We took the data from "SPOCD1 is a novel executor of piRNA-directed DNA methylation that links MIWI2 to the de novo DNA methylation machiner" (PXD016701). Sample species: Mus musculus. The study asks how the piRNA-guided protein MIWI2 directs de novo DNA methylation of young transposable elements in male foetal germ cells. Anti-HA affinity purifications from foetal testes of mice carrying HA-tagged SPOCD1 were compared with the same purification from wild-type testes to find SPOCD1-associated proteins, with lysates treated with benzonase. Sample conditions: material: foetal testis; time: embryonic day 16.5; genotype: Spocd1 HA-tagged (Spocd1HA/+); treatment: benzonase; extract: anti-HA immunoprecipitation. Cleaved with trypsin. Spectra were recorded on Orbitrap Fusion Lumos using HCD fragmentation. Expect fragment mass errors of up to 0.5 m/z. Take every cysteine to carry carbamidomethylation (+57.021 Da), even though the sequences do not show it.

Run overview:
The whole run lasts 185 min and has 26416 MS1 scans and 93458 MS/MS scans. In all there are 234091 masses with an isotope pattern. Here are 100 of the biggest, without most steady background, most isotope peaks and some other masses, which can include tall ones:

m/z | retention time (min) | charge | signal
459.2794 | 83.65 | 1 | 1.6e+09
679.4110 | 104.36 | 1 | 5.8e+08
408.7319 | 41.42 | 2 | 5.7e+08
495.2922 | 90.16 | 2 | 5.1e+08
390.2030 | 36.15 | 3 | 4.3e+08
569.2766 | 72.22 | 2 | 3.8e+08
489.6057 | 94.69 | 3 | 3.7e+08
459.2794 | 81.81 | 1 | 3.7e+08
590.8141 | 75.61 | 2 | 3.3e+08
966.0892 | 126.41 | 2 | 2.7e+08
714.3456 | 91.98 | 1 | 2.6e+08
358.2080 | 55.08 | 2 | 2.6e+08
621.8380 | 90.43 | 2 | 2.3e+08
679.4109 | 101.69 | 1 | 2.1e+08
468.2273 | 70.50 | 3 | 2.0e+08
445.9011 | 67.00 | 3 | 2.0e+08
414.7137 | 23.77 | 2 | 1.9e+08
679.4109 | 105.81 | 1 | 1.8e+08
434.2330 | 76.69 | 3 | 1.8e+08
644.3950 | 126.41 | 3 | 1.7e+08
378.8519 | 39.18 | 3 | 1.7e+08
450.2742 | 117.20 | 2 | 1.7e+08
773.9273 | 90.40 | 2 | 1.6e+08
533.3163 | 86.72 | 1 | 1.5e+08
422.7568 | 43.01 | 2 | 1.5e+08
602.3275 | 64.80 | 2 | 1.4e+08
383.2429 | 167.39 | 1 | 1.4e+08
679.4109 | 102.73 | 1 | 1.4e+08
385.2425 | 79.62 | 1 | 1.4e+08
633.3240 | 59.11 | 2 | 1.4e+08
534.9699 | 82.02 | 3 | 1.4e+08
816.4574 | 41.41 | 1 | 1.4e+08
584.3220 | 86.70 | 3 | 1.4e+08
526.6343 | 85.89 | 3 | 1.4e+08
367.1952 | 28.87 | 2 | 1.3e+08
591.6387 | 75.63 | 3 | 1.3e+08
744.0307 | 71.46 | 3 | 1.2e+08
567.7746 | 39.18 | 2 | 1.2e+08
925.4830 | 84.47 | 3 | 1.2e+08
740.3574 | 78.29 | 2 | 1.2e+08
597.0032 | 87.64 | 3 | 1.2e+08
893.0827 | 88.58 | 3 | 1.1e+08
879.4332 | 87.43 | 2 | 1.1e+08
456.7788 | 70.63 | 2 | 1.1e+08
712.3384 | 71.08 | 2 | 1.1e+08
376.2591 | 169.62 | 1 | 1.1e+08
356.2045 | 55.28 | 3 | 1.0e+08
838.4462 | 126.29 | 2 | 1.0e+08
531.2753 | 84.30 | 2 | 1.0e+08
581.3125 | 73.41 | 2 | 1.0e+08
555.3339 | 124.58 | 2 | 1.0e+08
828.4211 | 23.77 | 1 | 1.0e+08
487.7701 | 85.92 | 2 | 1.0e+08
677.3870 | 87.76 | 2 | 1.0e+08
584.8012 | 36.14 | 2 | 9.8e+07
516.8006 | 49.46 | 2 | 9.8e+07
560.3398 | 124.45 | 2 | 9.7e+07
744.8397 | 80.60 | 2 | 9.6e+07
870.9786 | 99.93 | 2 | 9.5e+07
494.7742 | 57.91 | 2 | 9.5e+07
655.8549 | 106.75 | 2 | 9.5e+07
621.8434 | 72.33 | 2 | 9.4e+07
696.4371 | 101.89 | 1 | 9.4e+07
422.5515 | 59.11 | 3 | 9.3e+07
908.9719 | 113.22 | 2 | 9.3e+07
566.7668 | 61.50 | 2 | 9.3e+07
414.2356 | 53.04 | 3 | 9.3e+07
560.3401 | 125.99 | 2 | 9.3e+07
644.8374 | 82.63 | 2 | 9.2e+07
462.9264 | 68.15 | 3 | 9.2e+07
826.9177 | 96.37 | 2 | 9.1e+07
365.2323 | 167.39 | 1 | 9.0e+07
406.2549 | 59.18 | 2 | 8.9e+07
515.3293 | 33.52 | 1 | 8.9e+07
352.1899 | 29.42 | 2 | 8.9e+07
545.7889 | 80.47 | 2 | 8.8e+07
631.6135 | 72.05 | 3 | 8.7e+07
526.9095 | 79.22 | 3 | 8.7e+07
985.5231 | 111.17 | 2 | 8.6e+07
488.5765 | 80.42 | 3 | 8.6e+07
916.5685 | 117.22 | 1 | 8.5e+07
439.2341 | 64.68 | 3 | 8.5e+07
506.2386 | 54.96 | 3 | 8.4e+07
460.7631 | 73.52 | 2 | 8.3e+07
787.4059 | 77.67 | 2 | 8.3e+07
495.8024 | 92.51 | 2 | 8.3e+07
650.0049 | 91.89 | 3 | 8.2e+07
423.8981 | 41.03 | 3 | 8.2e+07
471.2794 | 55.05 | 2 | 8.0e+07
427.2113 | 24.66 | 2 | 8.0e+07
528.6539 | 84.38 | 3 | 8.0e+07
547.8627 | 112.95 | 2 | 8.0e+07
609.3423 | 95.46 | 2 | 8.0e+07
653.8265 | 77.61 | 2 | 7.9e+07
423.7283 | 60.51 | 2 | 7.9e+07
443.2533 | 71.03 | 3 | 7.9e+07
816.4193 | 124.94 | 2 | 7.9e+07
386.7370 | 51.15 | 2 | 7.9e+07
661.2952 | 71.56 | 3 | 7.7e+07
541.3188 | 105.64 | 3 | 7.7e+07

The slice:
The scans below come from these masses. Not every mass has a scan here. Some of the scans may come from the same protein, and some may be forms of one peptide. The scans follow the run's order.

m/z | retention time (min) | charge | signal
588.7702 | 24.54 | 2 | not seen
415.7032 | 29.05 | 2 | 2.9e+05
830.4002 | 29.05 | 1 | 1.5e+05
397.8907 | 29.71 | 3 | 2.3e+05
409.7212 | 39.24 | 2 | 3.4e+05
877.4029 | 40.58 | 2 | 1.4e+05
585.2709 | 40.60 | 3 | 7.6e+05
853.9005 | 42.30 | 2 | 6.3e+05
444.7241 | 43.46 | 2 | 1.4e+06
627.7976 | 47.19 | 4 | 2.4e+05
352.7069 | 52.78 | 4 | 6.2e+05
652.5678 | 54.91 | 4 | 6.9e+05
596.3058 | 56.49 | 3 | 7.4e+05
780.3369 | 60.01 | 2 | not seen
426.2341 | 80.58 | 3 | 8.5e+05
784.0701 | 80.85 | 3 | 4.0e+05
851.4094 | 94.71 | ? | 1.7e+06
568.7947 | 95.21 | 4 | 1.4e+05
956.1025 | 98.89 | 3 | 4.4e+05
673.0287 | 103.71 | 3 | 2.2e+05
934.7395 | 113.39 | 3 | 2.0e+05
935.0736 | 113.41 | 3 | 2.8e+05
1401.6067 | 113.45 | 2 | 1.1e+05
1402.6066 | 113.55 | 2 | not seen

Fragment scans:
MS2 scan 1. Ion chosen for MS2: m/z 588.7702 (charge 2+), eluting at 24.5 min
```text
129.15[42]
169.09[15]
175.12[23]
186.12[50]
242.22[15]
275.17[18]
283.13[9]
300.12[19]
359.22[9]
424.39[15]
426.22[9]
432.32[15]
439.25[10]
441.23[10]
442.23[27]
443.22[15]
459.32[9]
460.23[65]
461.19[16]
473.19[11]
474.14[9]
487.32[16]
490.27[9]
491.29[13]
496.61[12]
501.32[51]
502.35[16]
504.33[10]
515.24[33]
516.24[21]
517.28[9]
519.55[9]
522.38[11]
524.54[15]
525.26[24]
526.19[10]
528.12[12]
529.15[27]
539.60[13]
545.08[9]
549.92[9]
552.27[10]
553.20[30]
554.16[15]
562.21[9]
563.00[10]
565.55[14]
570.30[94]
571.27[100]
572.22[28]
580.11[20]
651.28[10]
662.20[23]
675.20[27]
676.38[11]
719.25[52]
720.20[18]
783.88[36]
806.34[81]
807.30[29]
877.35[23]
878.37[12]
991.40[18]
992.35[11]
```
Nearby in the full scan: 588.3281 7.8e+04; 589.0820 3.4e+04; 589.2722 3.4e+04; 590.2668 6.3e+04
Assignment: GQNASGGNTGSAR (0.99)
Identified fragments: 169.09 -> b2-NH3; 175.12 -> y1; 186.12 -> b2; 283.13 -> b3-NH3; 300.12 -> b3; 439.25 -> y10++; 441.23 -> b5-NH3; 473.19 -> y5-H2O; 491.29 -> y5; 515.24 -> b6; 662.20 -> y7; 719.25 -> y8; 720.20 -> y8 isotope; 806.34 -> y9; 807.30 -> y9 isotope; 877.35 -> y10; 878.37 -> y10 isotope; 991.40 -> y11; 992.35 -> y11 isotope

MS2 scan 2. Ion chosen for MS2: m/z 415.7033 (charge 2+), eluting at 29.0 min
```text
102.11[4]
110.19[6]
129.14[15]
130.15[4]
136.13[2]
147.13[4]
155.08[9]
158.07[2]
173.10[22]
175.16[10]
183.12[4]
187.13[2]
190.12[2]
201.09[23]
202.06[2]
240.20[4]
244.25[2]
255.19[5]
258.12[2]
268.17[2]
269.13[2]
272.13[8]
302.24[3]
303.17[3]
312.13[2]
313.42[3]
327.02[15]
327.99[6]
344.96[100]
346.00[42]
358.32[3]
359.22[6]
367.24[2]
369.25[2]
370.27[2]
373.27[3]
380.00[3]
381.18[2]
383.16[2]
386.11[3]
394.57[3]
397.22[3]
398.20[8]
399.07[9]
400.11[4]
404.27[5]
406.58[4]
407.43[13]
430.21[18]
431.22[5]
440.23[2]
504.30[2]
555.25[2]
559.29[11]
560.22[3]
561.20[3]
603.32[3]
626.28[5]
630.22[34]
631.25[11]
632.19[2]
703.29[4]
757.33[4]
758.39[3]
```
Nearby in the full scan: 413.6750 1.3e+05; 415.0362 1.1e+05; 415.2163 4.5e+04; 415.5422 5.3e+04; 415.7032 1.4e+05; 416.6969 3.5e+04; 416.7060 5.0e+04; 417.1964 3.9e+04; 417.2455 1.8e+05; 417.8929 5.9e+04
Assignment: AEAEASPR (0.95)
Identified fragments: 158.07 -> y1-NH3; 173.10 -> a2; 175.16 -> y1; 183.12 -> b2-H2O; 201.09 -> b2; 359.22 -> y3; 383.16 -> b4-H2O; 430.21 -> y4; 431.22 -> y4 isotope; 559.29 -> y5; 560.22 -> y5 isotope; 630.22 -> y6; 631.25 -> y6 isotope

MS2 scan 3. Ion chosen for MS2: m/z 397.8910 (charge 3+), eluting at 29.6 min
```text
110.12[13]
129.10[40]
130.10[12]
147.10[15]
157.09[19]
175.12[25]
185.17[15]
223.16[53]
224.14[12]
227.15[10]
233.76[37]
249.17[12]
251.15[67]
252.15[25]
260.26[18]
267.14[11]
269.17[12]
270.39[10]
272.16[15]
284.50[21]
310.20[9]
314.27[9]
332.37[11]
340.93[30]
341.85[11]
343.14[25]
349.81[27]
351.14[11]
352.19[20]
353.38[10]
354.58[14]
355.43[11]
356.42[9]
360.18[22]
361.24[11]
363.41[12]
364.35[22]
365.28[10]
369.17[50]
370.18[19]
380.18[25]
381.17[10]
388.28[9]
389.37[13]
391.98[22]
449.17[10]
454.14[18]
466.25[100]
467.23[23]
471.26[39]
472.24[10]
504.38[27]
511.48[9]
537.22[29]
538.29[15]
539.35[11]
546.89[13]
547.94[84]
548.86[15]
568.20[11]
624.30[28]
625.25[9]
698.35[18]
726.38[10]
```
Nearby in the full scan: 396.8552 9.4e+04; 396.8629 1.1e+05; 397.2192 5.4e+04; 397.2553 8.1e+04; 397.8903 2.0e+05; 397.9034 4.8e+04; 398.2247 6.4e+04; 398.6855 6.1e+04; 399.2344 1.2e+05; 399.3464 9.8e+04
Assignment: RGEKPSAPPPR (0.99)
Identified fragments: 129.10 -> a1; 157.09 -> y1-H2O; 175.12 -> y1; 233.76 -> y4++; 269.17 -> y5++; 272.16 -> y2; 343.14 -> b3; 351.14 -> y3-H2O; 352.19 -> y3-NH3 or y7-H2O++; 369.17 -> y3; 449.17 -> y4-NH3; 466.25 -> y4; 467.23 -> y4 isotope; 471.26 -> b4; 472.24 -> b4 isotope; 537.22 -> y5; 568.20 -> b5; 624.30 -> y6; 625.25 -> y6 isotope; 726.38 -> b7

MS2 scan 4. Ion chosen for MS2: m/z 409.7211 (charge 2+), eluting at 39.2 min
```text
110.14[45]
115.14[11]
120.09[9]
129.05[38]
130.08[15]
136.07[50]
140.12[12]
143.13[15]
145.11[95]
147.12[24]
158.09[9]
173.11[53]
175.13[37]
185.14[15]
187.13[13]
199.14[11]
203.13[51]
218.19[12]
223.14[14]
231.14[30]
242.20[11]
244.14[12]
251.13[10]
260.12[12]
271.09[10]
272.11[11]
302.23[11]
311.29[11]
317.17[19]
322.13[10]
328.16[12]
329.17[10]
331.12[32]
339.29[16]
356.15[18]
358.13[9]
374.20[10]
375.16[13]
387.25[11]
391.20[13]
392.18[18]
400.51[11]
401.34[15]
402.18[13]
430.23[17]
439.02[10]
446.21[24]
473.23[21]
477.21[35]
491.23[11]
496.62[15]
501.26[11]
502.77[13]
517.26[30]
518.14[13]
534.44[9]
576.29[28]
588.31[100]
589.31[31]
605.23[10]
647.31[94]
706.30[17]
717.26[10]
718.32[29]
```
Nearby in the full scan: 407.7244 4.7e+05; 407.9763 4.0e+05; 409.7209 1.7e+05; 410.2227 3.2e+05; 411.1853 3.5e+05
Assignment: TEAAASLR (0.95)
Identified fragments: 158.09 -> y1-NH3; 175.13 -> y1; 203.13 -> a2; 231.14 -> b2; 302.23 -> b3; 375.16 -> y3; 446.21 -> y4; 517.26 -> y5; 518.14 -> y5 isotope; 588.31 -> y6; 589.31 -> y6 isotope; 717.26 -> y7

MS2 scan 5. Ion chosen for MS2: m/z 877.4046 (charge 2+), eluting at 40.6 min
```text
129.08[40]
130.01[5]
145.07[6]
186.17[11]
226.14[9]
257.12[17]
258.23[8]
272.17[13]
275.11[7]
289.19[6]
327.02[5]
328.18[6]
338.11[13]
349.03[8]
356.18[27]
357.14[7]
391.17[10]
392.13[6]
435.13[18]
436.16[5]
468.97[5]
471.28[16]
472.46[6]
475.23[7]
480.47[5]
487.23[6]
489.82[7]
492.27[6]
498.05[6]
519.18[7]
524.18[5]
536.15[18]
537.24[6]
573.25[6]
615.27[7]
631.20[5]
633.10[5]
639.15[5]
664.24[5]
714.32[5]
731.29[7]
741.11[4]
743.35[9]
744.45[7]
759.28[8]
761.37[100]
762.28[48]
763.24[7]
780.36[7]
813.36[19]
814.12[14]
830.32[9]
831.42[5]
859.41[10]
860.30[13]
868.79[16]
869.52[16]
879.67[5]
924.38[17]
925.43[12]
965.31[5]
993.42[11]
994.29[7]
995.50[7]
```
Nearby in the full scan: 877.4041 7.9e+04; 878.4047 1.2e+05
Assignment: AGKVDCQAYPQTCQK (0.99)
Identified fragments: 129.08 -> b2 or y1-H2O; 257.12 -> b3; 275.11 -> y2; 328.18 -> a4; 338.11 -> b4-H2O; 356.18 -> b4; 357.14 -> b4 isotope; 435.13 -> y3; 436.16 -> y3 isotope; 471.28 -> b5; 472.46 -> b5 isotope; 519.18 -> y4-NH3; 536.15 -> y4; 537.24 -> y4 isotope; 631.20 -> b6; 664.24 -> y5; 743.35 -> y6-H2O; 759.28 -> b7; 761.37 -> y6; 762.28 -> y6 isotope; 813.36 -> b8-NH3 or y13++; 830.32 -> b8; 831.42 -> b8 isotope; 924.38 -> y7; 925.43 -> y7 isotope; 993.42 -> b9; 994.29 -> b9 isotope

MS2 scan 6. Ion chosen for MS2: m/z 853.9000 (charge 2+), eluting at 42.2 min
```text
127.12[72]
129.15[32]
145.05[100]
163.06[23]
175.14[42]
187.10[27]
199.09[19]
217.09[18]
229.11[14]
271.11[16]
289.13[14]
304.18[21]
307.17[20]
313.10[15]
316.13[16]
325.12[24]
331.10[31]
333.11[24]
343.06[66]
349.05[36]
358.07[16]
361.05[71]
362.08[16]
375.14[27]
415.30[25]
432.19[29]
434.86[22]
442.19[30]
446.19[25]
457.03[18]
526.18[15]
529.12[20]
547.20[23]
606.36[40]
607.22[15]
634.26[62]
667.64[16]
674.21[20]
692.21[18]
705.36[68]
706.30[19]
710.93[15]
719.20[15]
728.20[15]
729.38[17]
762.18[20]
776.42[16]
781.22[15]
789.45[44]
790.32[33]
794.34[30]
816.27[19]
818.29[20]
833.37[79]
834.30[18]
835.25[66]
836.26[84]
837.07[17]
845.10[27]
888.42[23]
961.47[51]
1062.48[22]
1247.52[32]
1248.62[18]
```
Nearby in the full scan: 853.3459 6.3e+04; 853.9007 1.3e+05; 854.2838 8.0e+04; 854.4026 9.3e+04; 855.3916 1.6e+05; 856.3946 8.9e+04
Assignment: SGSEVGQTQQASTAAER (0.99)
Identified fragments: 145.05 -> b2; 175.14 -> y1; 304.18 -> y2; 333.11 -> a4; 343.06 -> b4-H2O; 358.07 -> y3-NH3; 361.05 -> b4; 362.08 -> b4 isotope; 375.14 -> y3; 432.19 -> a5; 442.19 -> b5-H2O; 446.19 -> y4; 547.20 -> y5; 634.26 -> y6; 705.36 -> y7; 706.30 -> y7 isotope; 728.20 -> b8-H2O; 833.37 -> y8; 834.30 -> y8 isotope; 845.10 -> p-H2O++; 961.47 -> y9; 1062.48 -> y10; 1247.52 -> y12; 1248.62 -> y12 isotope

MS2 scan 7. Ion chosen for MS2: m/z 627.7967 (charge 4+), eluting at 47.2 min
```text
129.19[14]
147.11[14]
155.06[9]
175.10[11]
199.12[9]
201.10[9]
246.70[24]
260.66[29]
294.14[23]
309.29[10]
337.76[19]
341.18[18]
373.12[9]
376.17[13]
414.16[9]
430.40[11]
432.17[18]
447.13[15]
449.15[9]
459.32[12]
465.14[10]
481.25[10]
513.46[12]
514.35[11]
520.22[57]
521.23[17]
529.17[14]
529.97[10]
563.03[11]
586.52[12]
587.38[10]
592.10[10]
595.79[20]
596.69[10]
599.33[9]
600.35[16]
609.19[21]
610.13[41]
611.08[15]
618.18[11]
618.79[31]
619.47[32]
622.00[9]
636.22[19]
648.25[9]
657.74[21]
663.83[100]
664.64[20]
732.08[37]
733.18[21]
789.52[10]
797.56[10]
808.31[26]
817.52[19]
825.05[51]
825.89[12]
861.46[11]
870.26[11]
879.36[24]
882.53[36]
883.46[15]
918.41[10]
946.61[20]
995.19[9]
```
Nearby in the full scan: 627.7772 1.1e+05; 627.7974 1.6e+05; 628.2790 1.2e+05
Assignment: RHPEPGADGEGSRDDGPSSSVSALK (0.99)
Identified fragments: 147.11 -> y1; 260.66 -> b4++; 294.14 -> b2; 309.29 -> b5++; 337.76 -> b6++; 373.12 -> b3-H2O or b7++; 459.32 -> b9++; 520.22 -> b4; 521.23 -> b4 isotope; 595.79 -> b12++; 599.33 -> b5-H2O; 663.83 -> y21+++; 732.08 -> y15++; 817.52 -> b16++; 825.05 -> y17++; 882.53 -> y18++; 946.61 -> y20++; 995.19 -> y21++

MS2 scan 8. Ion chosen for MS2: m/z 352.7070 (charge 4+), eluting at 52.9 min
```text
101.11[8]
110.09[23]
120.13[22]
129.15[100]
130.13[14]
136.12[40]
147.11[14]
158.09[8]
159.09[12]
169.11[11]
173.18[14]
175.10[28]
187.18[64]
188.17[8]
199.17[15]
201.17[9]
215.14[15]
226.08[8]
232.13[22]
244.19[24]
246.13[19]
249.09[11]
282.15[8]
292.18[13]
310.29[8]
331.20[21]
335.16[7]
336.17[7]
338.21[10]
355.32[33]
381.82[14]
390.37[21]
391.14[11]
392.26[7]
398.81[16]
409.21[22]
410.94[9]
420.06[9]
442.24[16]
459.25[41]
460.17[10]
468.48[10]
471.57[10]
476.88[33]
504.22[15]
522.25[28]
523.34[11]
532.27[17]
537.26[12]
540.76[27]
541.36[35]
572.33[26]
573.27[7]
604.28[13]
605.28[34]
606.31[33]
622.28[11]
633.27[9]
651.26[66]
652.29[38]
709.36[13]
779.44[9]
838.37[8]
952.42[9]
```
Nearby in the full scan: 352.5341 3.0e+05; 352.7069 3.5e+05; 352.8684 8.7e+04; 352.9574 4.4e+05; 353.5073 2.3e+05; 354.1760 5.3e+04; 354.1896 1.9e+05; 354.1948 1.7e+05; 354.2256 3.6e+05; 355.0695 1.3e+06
Assignment: TLLKNEHIQVGR (0.99)
Identified fragments: 110.09 -> imm. H; 158.09 -> y1-NH3; 175.10 -> y1; 187.18 -> a2; 215.14 -> b2; 232.13 -> y2; 310.29 -> b3-H2O; 331.20 -> y3; 355.32 -> y6++; 398.81 -> y10+++; 420.06 -> y7++; 442.24 -> y4-NH3; 459.25 -> y4; 460.17 -> y4 isotope; 476.88 -> y8++; 540.76 -> y9++; 572.33 -> y5; 573.27 -> y5 isotope; 709.36 -> y6; 838.37 -> y7; 952.42 -> y8

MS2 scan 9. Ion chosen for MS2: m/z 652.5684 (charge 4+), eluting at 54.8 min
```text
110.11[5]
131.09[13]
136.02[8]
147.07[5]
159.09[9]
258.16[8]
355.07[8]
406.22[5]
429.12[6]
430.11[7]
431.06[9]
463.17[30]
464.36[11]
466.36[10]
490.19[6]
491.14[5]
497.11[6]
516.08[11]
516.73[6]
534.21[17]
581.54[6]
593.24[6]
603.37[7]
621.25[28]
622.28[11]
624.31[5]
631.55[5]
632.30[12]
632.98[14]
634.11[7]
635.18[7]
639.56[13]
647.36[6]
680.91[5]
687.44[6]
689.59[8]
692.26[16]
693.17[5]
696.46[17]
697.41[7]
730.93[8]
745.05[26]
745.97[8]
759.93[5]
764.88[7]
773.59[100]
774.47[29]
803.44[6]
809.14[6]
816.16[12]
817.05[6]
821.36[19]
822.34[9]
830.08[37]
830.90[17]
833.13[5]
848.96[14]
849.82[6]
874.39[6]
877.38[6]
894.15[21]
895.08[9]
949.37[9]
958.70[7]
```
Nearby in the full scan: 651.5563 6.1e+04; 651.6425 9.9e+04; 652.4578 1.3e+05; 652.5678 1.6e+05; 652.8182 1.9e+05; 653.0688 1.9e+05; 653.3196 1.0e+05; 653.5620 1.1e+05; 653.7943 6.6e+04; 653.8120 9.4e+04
Assignment: AGVLHDQREEAGPQGIQEASAGSGSR (0.99)
Identified fragments: 110.11 -> imm. H; 406.22 -> y4; 463.17 -> y5; 464.36 -> y5 isotope; 516.08 -> b15+++ or y6-H2O; 534.21 -> y6; 593.24 -> b6; 621.25 -> y7; 622.28 -> y7 isotope; 624.31 -> y13++; 632.30 -> b12++; 639.56 -> b18+++; 680.91 -> b13++; 692.26 -> y8; 693.17 -> y8 isotope; 745.05 -> b14++; 773.59 -> b15++; 821.36 -> y9; 822.34 -> y9 isotope; 830.08 -> b16++; 877.38 -> b8; 894.15 -> b17++; 949.37 -> y10

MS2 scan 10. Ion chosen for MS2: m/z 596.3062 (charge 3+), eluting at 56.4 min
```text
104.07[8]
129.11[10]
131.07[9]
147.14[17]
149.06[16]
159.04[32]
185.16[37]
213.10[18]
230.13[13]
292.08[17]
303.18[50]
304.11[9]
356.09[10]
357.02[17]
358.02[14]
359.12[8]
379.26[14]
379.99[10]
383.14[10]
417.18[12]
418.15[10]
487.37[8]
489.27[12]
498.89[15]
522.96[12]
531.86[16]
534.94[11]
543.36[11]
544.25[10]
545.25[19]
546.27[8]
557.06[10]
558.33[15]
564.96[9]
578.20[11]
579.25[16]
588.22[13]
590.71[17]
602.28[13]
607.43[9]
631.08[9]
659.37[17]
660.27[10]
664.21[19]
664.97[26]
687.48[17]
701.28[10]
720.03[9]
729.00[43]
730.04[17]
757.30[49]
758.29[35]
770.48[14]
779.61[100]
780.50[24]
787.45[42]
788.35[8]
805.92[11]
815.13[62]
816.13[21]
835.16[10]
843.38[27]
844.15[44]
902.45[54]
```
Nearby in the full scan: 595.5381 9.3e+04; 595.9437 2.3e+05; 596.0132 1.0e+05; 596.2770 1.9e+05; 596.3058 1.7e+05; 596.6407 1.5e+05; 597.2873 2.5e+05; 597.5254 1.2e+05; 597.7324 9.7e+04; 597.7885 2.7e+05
Assignment: TGATENQRVEVLADQR (0.99)
Identified fragments: 131.07 -> a2; 159.04 -> b2; 230.13 -> b3; 303.18 -> y2; 489.27 -> y4; 543.36 -> y9++; 602.28 -> y5; 607.43 -> y10++; 701.28 -> y6; 729.00 -> y12++; 779.61 -> y13++; 815.13 -> y14++; 843.38 -> y15++

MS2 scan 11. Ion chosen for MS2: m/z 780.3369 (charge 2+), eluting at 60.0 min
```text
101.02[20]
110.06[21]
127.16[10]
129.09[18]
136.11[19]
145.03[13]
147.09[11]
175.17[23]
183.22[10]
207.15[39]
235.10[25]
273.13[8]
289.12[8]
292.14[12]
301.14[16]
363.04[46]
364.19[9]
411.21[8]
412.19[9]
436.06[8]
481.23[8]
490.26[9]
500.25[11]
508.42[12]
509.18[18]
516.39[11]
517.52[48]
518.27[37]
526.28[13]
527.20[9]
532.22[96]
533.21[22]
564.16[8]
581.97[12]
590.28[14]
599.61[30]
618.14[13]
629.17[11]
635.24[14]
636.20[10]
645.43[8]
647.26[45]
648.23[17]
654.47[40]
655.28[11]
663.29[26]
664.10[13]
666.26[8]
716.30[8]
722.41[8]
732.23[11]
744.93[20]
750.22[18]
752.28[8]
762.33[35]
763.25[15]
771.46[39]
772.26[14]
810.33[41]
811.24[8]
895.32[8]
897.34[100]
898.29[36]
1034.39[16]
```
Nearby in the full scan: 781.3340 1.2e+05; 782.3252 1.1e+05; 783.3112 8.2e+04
Assignment: AYQYHSYN[Deamidated]GWNR (0.90)
Identified fragments: 110.06 -> imm. H; 136.11 -> imm. Y; 175.17 -> y1; 207.15 -> a2; 235.10 -> b2; 289.12 -> y2; 363.04 -> b3; 364.19 -> b3 isotope; 509.18 -> b4-NH3; 517.52 -> y8++; 526.28 -> b4; 532.22 -> y4; 533.21 -> y4 isotope; 629.17 -> y5-H2O; 635.24 -> a5; 647.26 -> y5; 648.23 -> y5 isotope; 663.29 -> b5; 664.10 -> b5 isotope; 722.41 -> a6; 732.23 -> b6-H2O; 744.93 -> y11++; 750.22 -> b6; 771.46 -> p-H2O++; 810.33 -> y6; 811.24 -> y6 isotope; 895.32 -> b7-H2O; 897.34 -> y7; 898.29 -> y7 isotope; 1034.39 -> y8

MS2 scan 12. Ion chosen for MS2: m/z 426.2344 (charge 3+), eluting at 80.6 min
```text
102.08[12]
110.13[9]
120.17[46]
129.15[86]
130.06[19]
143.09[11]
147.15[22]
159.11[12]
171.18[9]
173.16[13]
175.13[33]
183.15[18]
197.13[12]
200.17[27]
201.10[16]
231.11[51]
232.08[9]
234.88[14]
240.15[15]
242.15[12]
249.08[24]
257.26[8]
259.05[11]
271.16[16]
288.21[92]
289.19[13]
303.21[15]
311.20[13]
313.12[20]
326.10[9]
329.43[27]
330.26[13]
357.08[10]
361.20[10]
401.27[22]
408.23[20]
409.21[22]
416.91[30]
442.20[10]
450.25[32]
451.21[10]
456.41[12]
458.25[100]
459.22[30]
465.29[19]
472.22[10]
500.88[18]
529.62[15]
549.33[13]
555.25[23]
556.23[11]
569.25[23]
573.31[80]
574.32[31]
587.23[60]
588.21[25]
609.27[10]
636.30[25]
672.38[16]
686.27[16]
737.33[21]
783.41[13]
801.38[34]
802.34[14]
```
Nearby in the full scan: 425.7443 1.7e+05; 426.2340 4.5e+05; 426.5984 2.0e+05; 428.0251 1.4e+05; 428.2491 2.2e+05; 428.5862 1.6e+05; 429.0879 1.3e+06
Assignment: EFAKEVDGLLR (0.99)
Identified fragments: 102.08 -> a1; 120.17 -> imm. F; 175.13 -> y1; 249.08 -> a2; 259.05 -> b2-H2O; 271.16 -> y2-NH3; 288.21 -> y2; 303.21 -> b5++; 401.27 -> y3; 458.25 -> y4; 465.29 -> y8++; 500.88 -> y9++; 573.31 -> y5; 587.23 -> b5-H2O; 588.21 -> b5-H2O isotope; 672.38 -> y6; 801.38 -> y7; 802.34 -> y7 isotope

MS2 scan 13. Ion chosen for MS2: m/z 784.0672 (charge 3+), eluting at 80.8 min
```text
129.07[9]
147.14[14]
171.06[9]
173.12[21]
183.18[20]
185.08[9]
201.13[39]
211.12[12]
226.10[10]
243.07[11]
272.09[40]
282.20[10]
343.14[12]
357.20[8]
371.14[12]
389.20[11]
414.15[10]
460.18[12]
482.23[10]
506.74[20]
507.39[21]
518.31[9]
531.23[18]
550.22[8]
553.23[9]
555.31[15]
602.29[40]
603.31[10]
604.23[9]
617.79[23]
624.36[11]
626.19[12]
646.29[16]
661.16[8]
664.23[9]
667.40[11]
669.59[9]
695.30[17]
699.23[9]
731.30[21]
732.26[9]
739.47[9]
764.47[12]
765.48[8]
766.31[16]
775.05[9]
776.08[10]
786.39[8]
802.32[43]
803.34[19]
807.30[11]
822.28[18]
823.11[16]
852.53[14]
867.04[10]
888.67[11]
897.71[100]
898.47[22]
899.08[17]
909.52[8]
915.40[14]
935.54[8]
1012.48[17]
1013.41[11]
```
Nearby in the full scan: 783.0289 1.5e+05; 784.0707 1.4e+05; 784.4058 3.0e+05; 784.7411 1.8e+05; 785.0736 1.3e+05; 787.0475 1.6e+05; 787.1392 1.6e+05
Assignment: AEAVADPRVEAAASPIAEAAANQK (0.99)
Identified fragments: 129.07 -> y1-H2O; 147.14 -> y1; 173.12 -> a2; 201.13 -> b2; 272.09 -> b3; 343.14 -> a4; 371.14 -> b4; 389.20 -> y3; 414.15 -> a5; 460.18 -> y4; 506.74 -> y10++; 531.23 -> y5; 550.22 -> y11++; 555.31 -> b11++; 602.29 -> y6; 603.31 -> y6 isotope; 626.19 -> b13++ or a7; 731.30 -> y7; 732.26 -> y7 isotope; 775.05 -> b16++; 802.32 -> y8; 803.34 -> y8 isotope; 897.71 -> y18++; 909.52 -> b9; 915.40 -> y9; 1012.48 -> y10; 1013.41 -> y10 isotope

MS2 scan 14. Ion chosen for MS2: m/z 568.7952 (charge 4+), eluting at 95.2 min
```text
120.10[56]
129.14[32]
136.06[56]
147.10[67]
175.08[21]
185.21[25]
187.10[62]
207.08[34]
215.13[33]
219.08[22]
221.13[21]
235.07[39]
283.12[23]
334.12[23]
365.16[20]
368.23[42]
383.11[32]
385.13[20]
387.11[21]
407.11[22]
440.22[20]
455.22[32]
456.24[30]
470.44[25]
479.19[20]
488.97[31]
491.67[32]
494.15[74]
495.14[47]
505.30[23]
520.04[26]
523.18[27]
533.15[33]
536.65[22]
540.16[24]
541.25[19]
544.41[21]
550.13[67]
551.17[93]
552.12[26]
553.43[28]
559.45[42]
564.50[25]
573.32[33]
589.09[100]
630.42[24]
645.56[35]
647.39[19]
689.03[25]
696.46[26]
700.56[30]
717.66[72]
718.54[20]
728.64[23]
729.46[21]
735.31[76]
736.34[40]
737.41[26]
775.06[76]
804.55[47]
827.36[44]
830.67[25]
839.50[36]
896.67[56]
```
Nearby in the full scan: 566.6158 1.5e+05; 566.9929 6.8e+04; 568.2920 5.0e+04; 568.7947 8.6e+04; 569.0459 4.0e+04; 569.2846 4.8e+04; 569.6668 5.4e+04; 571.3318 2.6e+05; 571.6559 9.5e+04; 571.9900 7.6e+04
Assignment: YAVFNEDGSLAELKGFEVKR (0.99)
Identified fragments: 120.10 -> imm. F; 136.06 -> imm. Y; 175.08 -> y1; 207.08 -> a2; 235.07 -> b2; 334.12 -> b3; 553.43 -> y9++; 564.50 -> p-H2O++++; 589.09 -> y10++; 645.56 -> y11++; 647.39 -> y17+++; 689.03 -> y12++; 696.46 -> b13-H2O++ or a6; 717.66 -> y13++; 735.31 -> y6; 736.34 -> y6 isotope; 775.06 -> y14++; 830.67 -> y15-H2O++; 839.50 -> b7 or y15++; 896.67 -> y16++

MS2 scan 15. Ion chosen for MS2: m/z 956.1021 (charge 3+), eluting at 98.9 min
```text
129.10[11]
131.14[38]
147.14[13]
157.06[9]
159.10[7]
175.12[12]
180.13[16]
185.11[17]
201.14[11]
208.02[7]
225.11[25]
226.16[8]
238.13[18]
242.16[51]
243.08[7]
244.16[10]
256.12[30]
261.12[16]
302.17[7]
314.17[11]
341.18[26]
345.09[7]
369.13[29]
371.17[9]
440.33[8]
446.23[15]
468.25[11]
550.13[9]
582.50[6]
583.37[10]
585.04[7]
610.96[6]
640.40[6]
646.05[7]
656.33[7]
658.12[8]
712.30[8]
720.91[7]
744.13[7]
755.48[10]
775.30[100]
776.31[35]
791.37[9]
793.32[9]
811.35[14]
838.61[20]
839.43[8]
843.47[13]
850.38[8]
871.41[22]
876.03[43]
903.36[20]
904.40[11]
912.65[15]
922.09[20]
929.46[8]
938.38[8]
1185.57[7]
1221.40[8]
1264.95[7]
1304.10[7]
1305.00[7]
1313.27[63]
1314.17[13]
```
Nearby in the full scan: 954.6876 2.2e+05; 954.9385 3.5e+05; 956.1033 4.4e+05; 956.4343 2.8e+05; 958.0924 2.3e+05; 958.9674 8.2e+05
Assignment: LQPSAIVDEATCAACDFNKPGASCQR (0.99)
Identified fragments: 157.06 -> y1-H2O; 175.12 -> y1; 225.11 -> b2-NH3; 242.16 -> b2; 446.23 -> y3-NH3; 550.13 -> y4; 640.40 -> y11++; 775.30 -> y7; 776.31 -> y7 isotope; 791.37 -> y14++; 871.41 -> y15++; 876.03 -> y24+++; 903.36 -> y8; 904.40 -> y8 isotope; 922.09 -> y16++; 1185.57 -> y21++; 1221.40 -> y22++; 1264.95 -> y23++; 1304.10 -> y24-H2O++; 1313.27 -> y24++

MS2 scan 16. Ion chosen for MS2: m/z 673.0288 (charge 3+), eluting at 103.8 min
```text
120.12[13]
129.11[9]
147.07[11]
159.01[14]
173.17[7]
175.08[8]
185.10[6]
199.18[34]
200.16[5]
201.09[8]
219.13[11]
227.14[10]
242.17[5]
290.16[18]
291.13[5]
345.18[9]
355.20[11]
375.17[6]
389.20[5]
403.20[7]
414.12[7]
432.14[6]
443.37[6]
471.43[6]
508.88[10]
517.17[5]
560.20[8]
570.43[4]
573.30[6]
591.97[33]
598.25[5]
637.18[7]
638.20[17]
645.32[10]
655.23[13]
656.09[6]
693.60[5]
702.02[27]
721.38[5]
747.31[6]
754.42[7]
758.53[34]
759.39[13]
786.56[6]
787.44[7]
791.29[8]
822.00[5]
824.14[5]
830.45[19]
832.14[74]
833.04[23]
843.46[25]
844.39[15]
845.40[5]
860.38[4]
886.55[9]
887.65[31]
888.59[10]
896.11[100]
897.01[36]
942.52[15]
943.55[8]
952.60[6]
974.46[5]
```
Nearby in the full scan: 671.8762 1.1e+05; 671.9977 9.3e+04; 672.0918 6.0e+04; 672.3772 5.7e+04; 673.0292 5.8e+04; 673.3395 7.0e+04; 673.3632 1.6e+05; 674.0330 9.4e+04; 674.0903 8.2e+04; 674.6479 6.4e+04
Assignment: LIQFLQEEGRTLEDVAR (0.99)
Identified fragments: 120.12 -> imm. F; 173.17 -> y3++; 175.08 -> y1; 199.18 -> a2; 227.14 -> b2; 345.18 -> y3; 355.20 -> b3; 508.88 -> y9++; 573.30 -> y10++; 638.20 -> y11++; 702.02 -> y12++; 758.53 -> y13++; 832.14 -> y14++; 886.55 -> b15++; 896.11 -> y15++; 942.52 -> y8-NH3; 943.55 -> y8-NH3 isotope; 952.60 -> y16++

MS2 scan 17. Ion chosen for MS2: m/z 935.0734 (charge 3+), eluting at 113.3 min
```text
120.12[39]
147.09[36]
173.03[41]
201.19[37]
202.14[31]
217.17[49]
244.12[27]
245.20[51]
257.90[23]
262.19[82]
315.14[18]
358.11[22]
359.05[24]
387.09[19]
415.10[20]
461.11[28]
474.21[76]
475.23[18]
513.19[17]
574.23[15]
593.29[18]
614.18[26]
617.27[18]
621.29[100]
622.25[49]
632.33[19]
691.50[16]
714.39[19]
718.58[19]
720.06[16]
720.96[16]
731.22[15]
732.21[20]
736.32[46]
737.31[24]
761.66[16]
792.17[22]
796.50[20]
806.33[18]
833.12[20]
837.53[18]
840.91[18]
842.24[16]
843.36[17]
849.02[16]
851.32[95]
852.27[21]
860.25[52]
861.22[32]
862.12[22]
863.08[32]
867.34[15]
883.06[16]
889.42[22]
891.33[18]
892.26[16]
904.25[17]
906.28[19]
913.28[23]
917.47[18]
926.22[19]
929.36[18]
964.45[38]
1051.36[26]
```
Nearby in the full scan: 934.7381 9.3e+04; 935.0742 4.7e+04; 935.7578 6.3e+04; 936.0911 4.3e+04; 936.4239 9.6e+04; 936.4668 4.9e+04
Assignment: TVNSETPCETENEFLSLDDFPDSR picked at isotope +1 (0.99)
Identified fragments: 120.12 -> imm. F; 173.03 -> a2; 201.19 -> b2; 244.12 -> y2-H2O; 262.19 -> y2; 315.14 -> b3; 474.21 -> y4; 475.23 -> y4 isotope; 513.19 -> b5-H2O; 621.29 -> y5; 622.25 -> y5 isotope; 632.33 -> b6; 736.32 -> y6; 737.31 -> y6 isotope; 842.24 -> y14++; 851.32 -> y7; 852.27 -> y7 isotope; 867.34 -> b15-H2O++; 889.42 -> b8; 964.45 -> y8; 1051.36 -> y9

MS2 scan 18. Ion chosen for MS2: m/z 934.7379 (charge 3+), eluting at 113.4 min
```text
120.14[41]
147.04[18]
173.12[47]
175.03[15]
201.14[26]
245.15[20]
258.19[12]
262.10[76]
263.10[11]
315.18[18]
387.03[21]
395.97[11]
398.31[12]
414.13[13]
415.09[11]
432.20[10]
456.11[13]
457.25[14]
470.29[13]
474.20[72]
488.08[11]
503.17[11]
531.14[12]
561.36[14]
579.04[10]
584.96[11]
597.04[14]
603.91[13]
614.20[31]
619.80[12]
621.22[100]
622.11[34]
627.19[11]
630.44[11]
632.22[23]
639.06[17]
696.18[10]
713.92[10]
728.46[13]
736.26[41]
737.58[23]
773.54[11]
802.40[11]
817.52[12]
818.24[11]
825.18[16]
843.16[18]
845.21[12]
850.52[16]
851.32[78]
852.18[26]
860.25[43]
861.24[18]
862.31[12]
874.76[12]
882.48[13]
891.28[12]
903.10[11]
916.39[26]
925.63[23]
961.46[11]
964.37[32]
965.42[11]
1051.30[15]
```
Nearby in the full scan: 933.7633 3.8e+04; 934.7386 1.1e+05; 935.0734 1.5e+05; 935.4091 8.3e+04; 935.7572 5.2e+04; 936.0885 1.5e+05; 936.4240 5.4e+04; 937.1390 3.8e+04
Assignment: TVNSETPCETENEFLSLDDFPDSR (0.99)
Identified fragments: 120.14 -> imm. F; 173.12 -> a2; 175.03 -> y1; 201.14 -> b2; 262.10 -> y2; 315.18 -> b3; 474.20 -> y4; 503.17 -> a5; 531.14 -> b5; 614.20 -> b6-H2O; 621.22 -> y5; 622.11 -> y5 isotope; 632.22 -> b6; 736.26 -> y6; 851.32 -> y7; 852.18 -> y7 isotope; 964.37 -> y8; 965.42 -> y8 isotope; 1051.30 -> y9

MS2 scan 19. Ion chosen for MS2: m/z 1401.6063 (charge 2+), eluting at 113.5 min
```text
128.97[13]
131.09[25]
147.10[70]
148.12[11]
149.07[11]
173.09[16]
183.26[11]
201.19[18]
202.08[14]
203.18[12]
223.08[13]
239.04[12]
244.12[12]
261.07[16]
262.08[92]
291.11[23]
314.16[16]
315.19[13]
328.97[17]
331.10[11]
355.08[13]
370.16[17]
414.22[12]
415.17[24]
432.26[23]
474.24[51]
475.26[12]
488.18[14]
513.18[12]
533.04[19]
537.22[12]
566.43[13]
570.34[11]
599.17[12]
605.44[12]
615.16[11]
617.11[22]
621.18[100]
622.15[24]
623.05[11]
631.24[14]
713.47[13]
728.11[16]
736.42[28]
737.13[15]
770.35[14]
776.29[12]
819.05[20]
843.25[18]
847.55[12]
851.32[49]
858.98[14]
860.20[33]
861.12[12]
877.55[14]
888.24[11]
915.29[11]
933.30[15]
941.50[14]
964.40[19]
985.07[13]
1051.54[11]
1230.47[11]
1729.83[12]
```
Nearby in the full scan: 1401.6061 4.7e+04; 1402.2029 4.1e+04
Same neutral mass as scan 18, in a different charge state and at about the same time. Recurring here: scan 18's b3, y2, y4, y5, y6, y7, y8 and y9.
Assignment: TVNSETPCETENEFLSLDDFPDSR (0.90)
Identified fragments: 173.09 -> a2; 201.19 -> b2; 244.12 -> y2-H2O; 262.08 -> y2; 315.19 -> b3; 474.24 -> y4; 475.26 -> y4 isotope; 513.18 -> b5-H2O; 615.16 -> b6-NH3; 621.18 -> y5; 622.15 -> y5 isotope; 736.42 -> y6; 851.32 -> y7; 964.40 -> y8; 1051.54 -> y9; 1230.47 -> b11-H2O

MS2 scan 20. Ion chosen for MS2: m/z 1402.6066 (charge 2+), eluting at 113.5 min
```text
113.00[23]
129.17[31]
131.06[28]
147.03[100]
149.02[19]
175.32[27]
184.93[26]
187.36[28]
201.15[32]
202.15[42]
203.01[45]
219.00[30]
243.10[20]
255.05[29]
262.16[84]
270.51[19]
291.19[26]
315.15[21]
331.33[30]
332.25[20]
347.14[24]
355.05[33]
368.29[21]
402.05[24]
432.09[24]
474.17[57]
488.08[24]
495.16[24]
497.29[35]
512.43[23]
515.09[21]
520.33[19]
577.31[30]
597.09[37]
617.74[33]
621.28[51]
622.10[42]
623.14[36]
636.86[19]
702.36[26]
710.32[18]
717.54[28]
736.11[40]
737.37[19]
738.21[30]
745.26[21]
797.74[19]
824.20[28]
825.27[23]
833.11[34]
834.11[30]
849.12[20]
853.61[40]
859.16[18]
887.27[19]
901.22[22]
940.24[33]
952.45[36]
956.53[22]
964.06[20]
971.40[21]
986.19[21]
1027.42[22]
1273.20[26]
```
Assignment: TVNSETPCETENEFLSLDDFPDSR picked at isotope +2 (0.90)
Identified fragments: 201.15 -> b2; 262.16 -> y2; 315.15 -> b3; 402.05 -> b4; 474.17 -> y4; 621.28 -> y5; 736.11 -> y6

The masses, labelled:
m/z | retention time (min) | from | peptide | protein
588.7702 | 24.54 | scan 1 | GQNASGGNTGSAR | Fndc3a
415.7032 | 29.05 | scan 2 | AEAEASPR | Ccdc8
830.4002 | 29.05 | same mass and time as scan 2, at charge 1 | AEAEASPR | Ccdc8
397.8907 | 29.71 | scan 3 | RGEKPSAPPPR | Ccdc8
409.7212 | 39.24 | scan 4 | TEAAASLR | Ccdc8
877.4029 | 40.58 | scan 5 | AGKVDCQAYPQTCQK | Dnajc10
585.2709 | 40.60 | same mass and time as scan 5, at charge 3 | AGKVDCQAYPQTCQK | Dnajc10
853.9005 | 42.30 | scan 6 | SGSEVGQTQQASTAAER | Ccdc8
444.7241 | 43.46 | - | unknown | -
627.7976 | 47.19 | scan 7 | RHPEPGADGEGSRDDGPSSSVSALK | Pole
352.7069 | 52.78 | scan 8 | TLLKNEHIQVGR | Dnajc10
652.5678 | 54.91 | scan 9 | AGVLHDQREEAGPQGIQEASAGSGSR | Ccdc8
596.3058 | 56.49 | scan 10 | TGATENQRVEVLADQR | Ccdc8
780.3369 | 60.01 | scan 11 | AYQYHSYN[Deamidated]GWNR | Dnajc10
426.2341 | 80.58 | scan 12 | EFAKEVDGLLR | Dnajc10
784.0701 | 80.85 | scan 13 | AEAVADPRVEAAASPIAEAAANQK | Ccdc8
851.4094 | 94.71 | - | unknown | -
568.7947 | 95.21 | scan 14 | YAVFNEDGSLAELKGFEVKR | Pole
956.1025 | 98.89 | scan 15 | LQPSAIVDEATCAACDFNKPGASCQR | Pole
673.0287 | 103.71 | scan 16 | LIQFLQEEGRTLEDVAR | Ccdc8
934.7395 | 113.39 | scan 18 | TVNSETPCETENEFLSLDDFPDSR | Ncaph2
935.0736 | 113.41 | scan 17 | TVNSETPCETENEFLSLDDFPDSR picked at isotope +1 | Ncaph2
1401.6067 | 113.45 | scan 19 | TVNSETPCETENEFLSLDDFPDSR | Ncaph2
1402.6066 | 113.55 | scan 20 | TVNSETPCETENEFLSLDDFPDSR picked at isotope +2 | Ncaph2

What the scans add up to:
- Scans 2, 3, 4, 6, 9, 10, 13 and 16: 8 peptides of Coiled-coil domain-containing protein 8 homolog (Ccdc8, D3YZV8). These scans cover residues 41-57, 159-169, 216-232, 376-383, 448-471, 520-527 and 576-617 of its 685 residues.
- Scans 5, 8, 11 and 12: 4 peptides of DnaJ homolog subfamily C member 10 (Dnajc10, Q9DC23). These scans cover residues 170-180, 389-400, 644-655 and 723-737 of its 793 residues.
- Scans 7, 14 and 15: 3 peptides of DNA polymerase epsilon catalytic subunit A (Pole, Q9WVF7). These scans cover residues 9-33, 640-665 and 956-975 of its 2283 residues.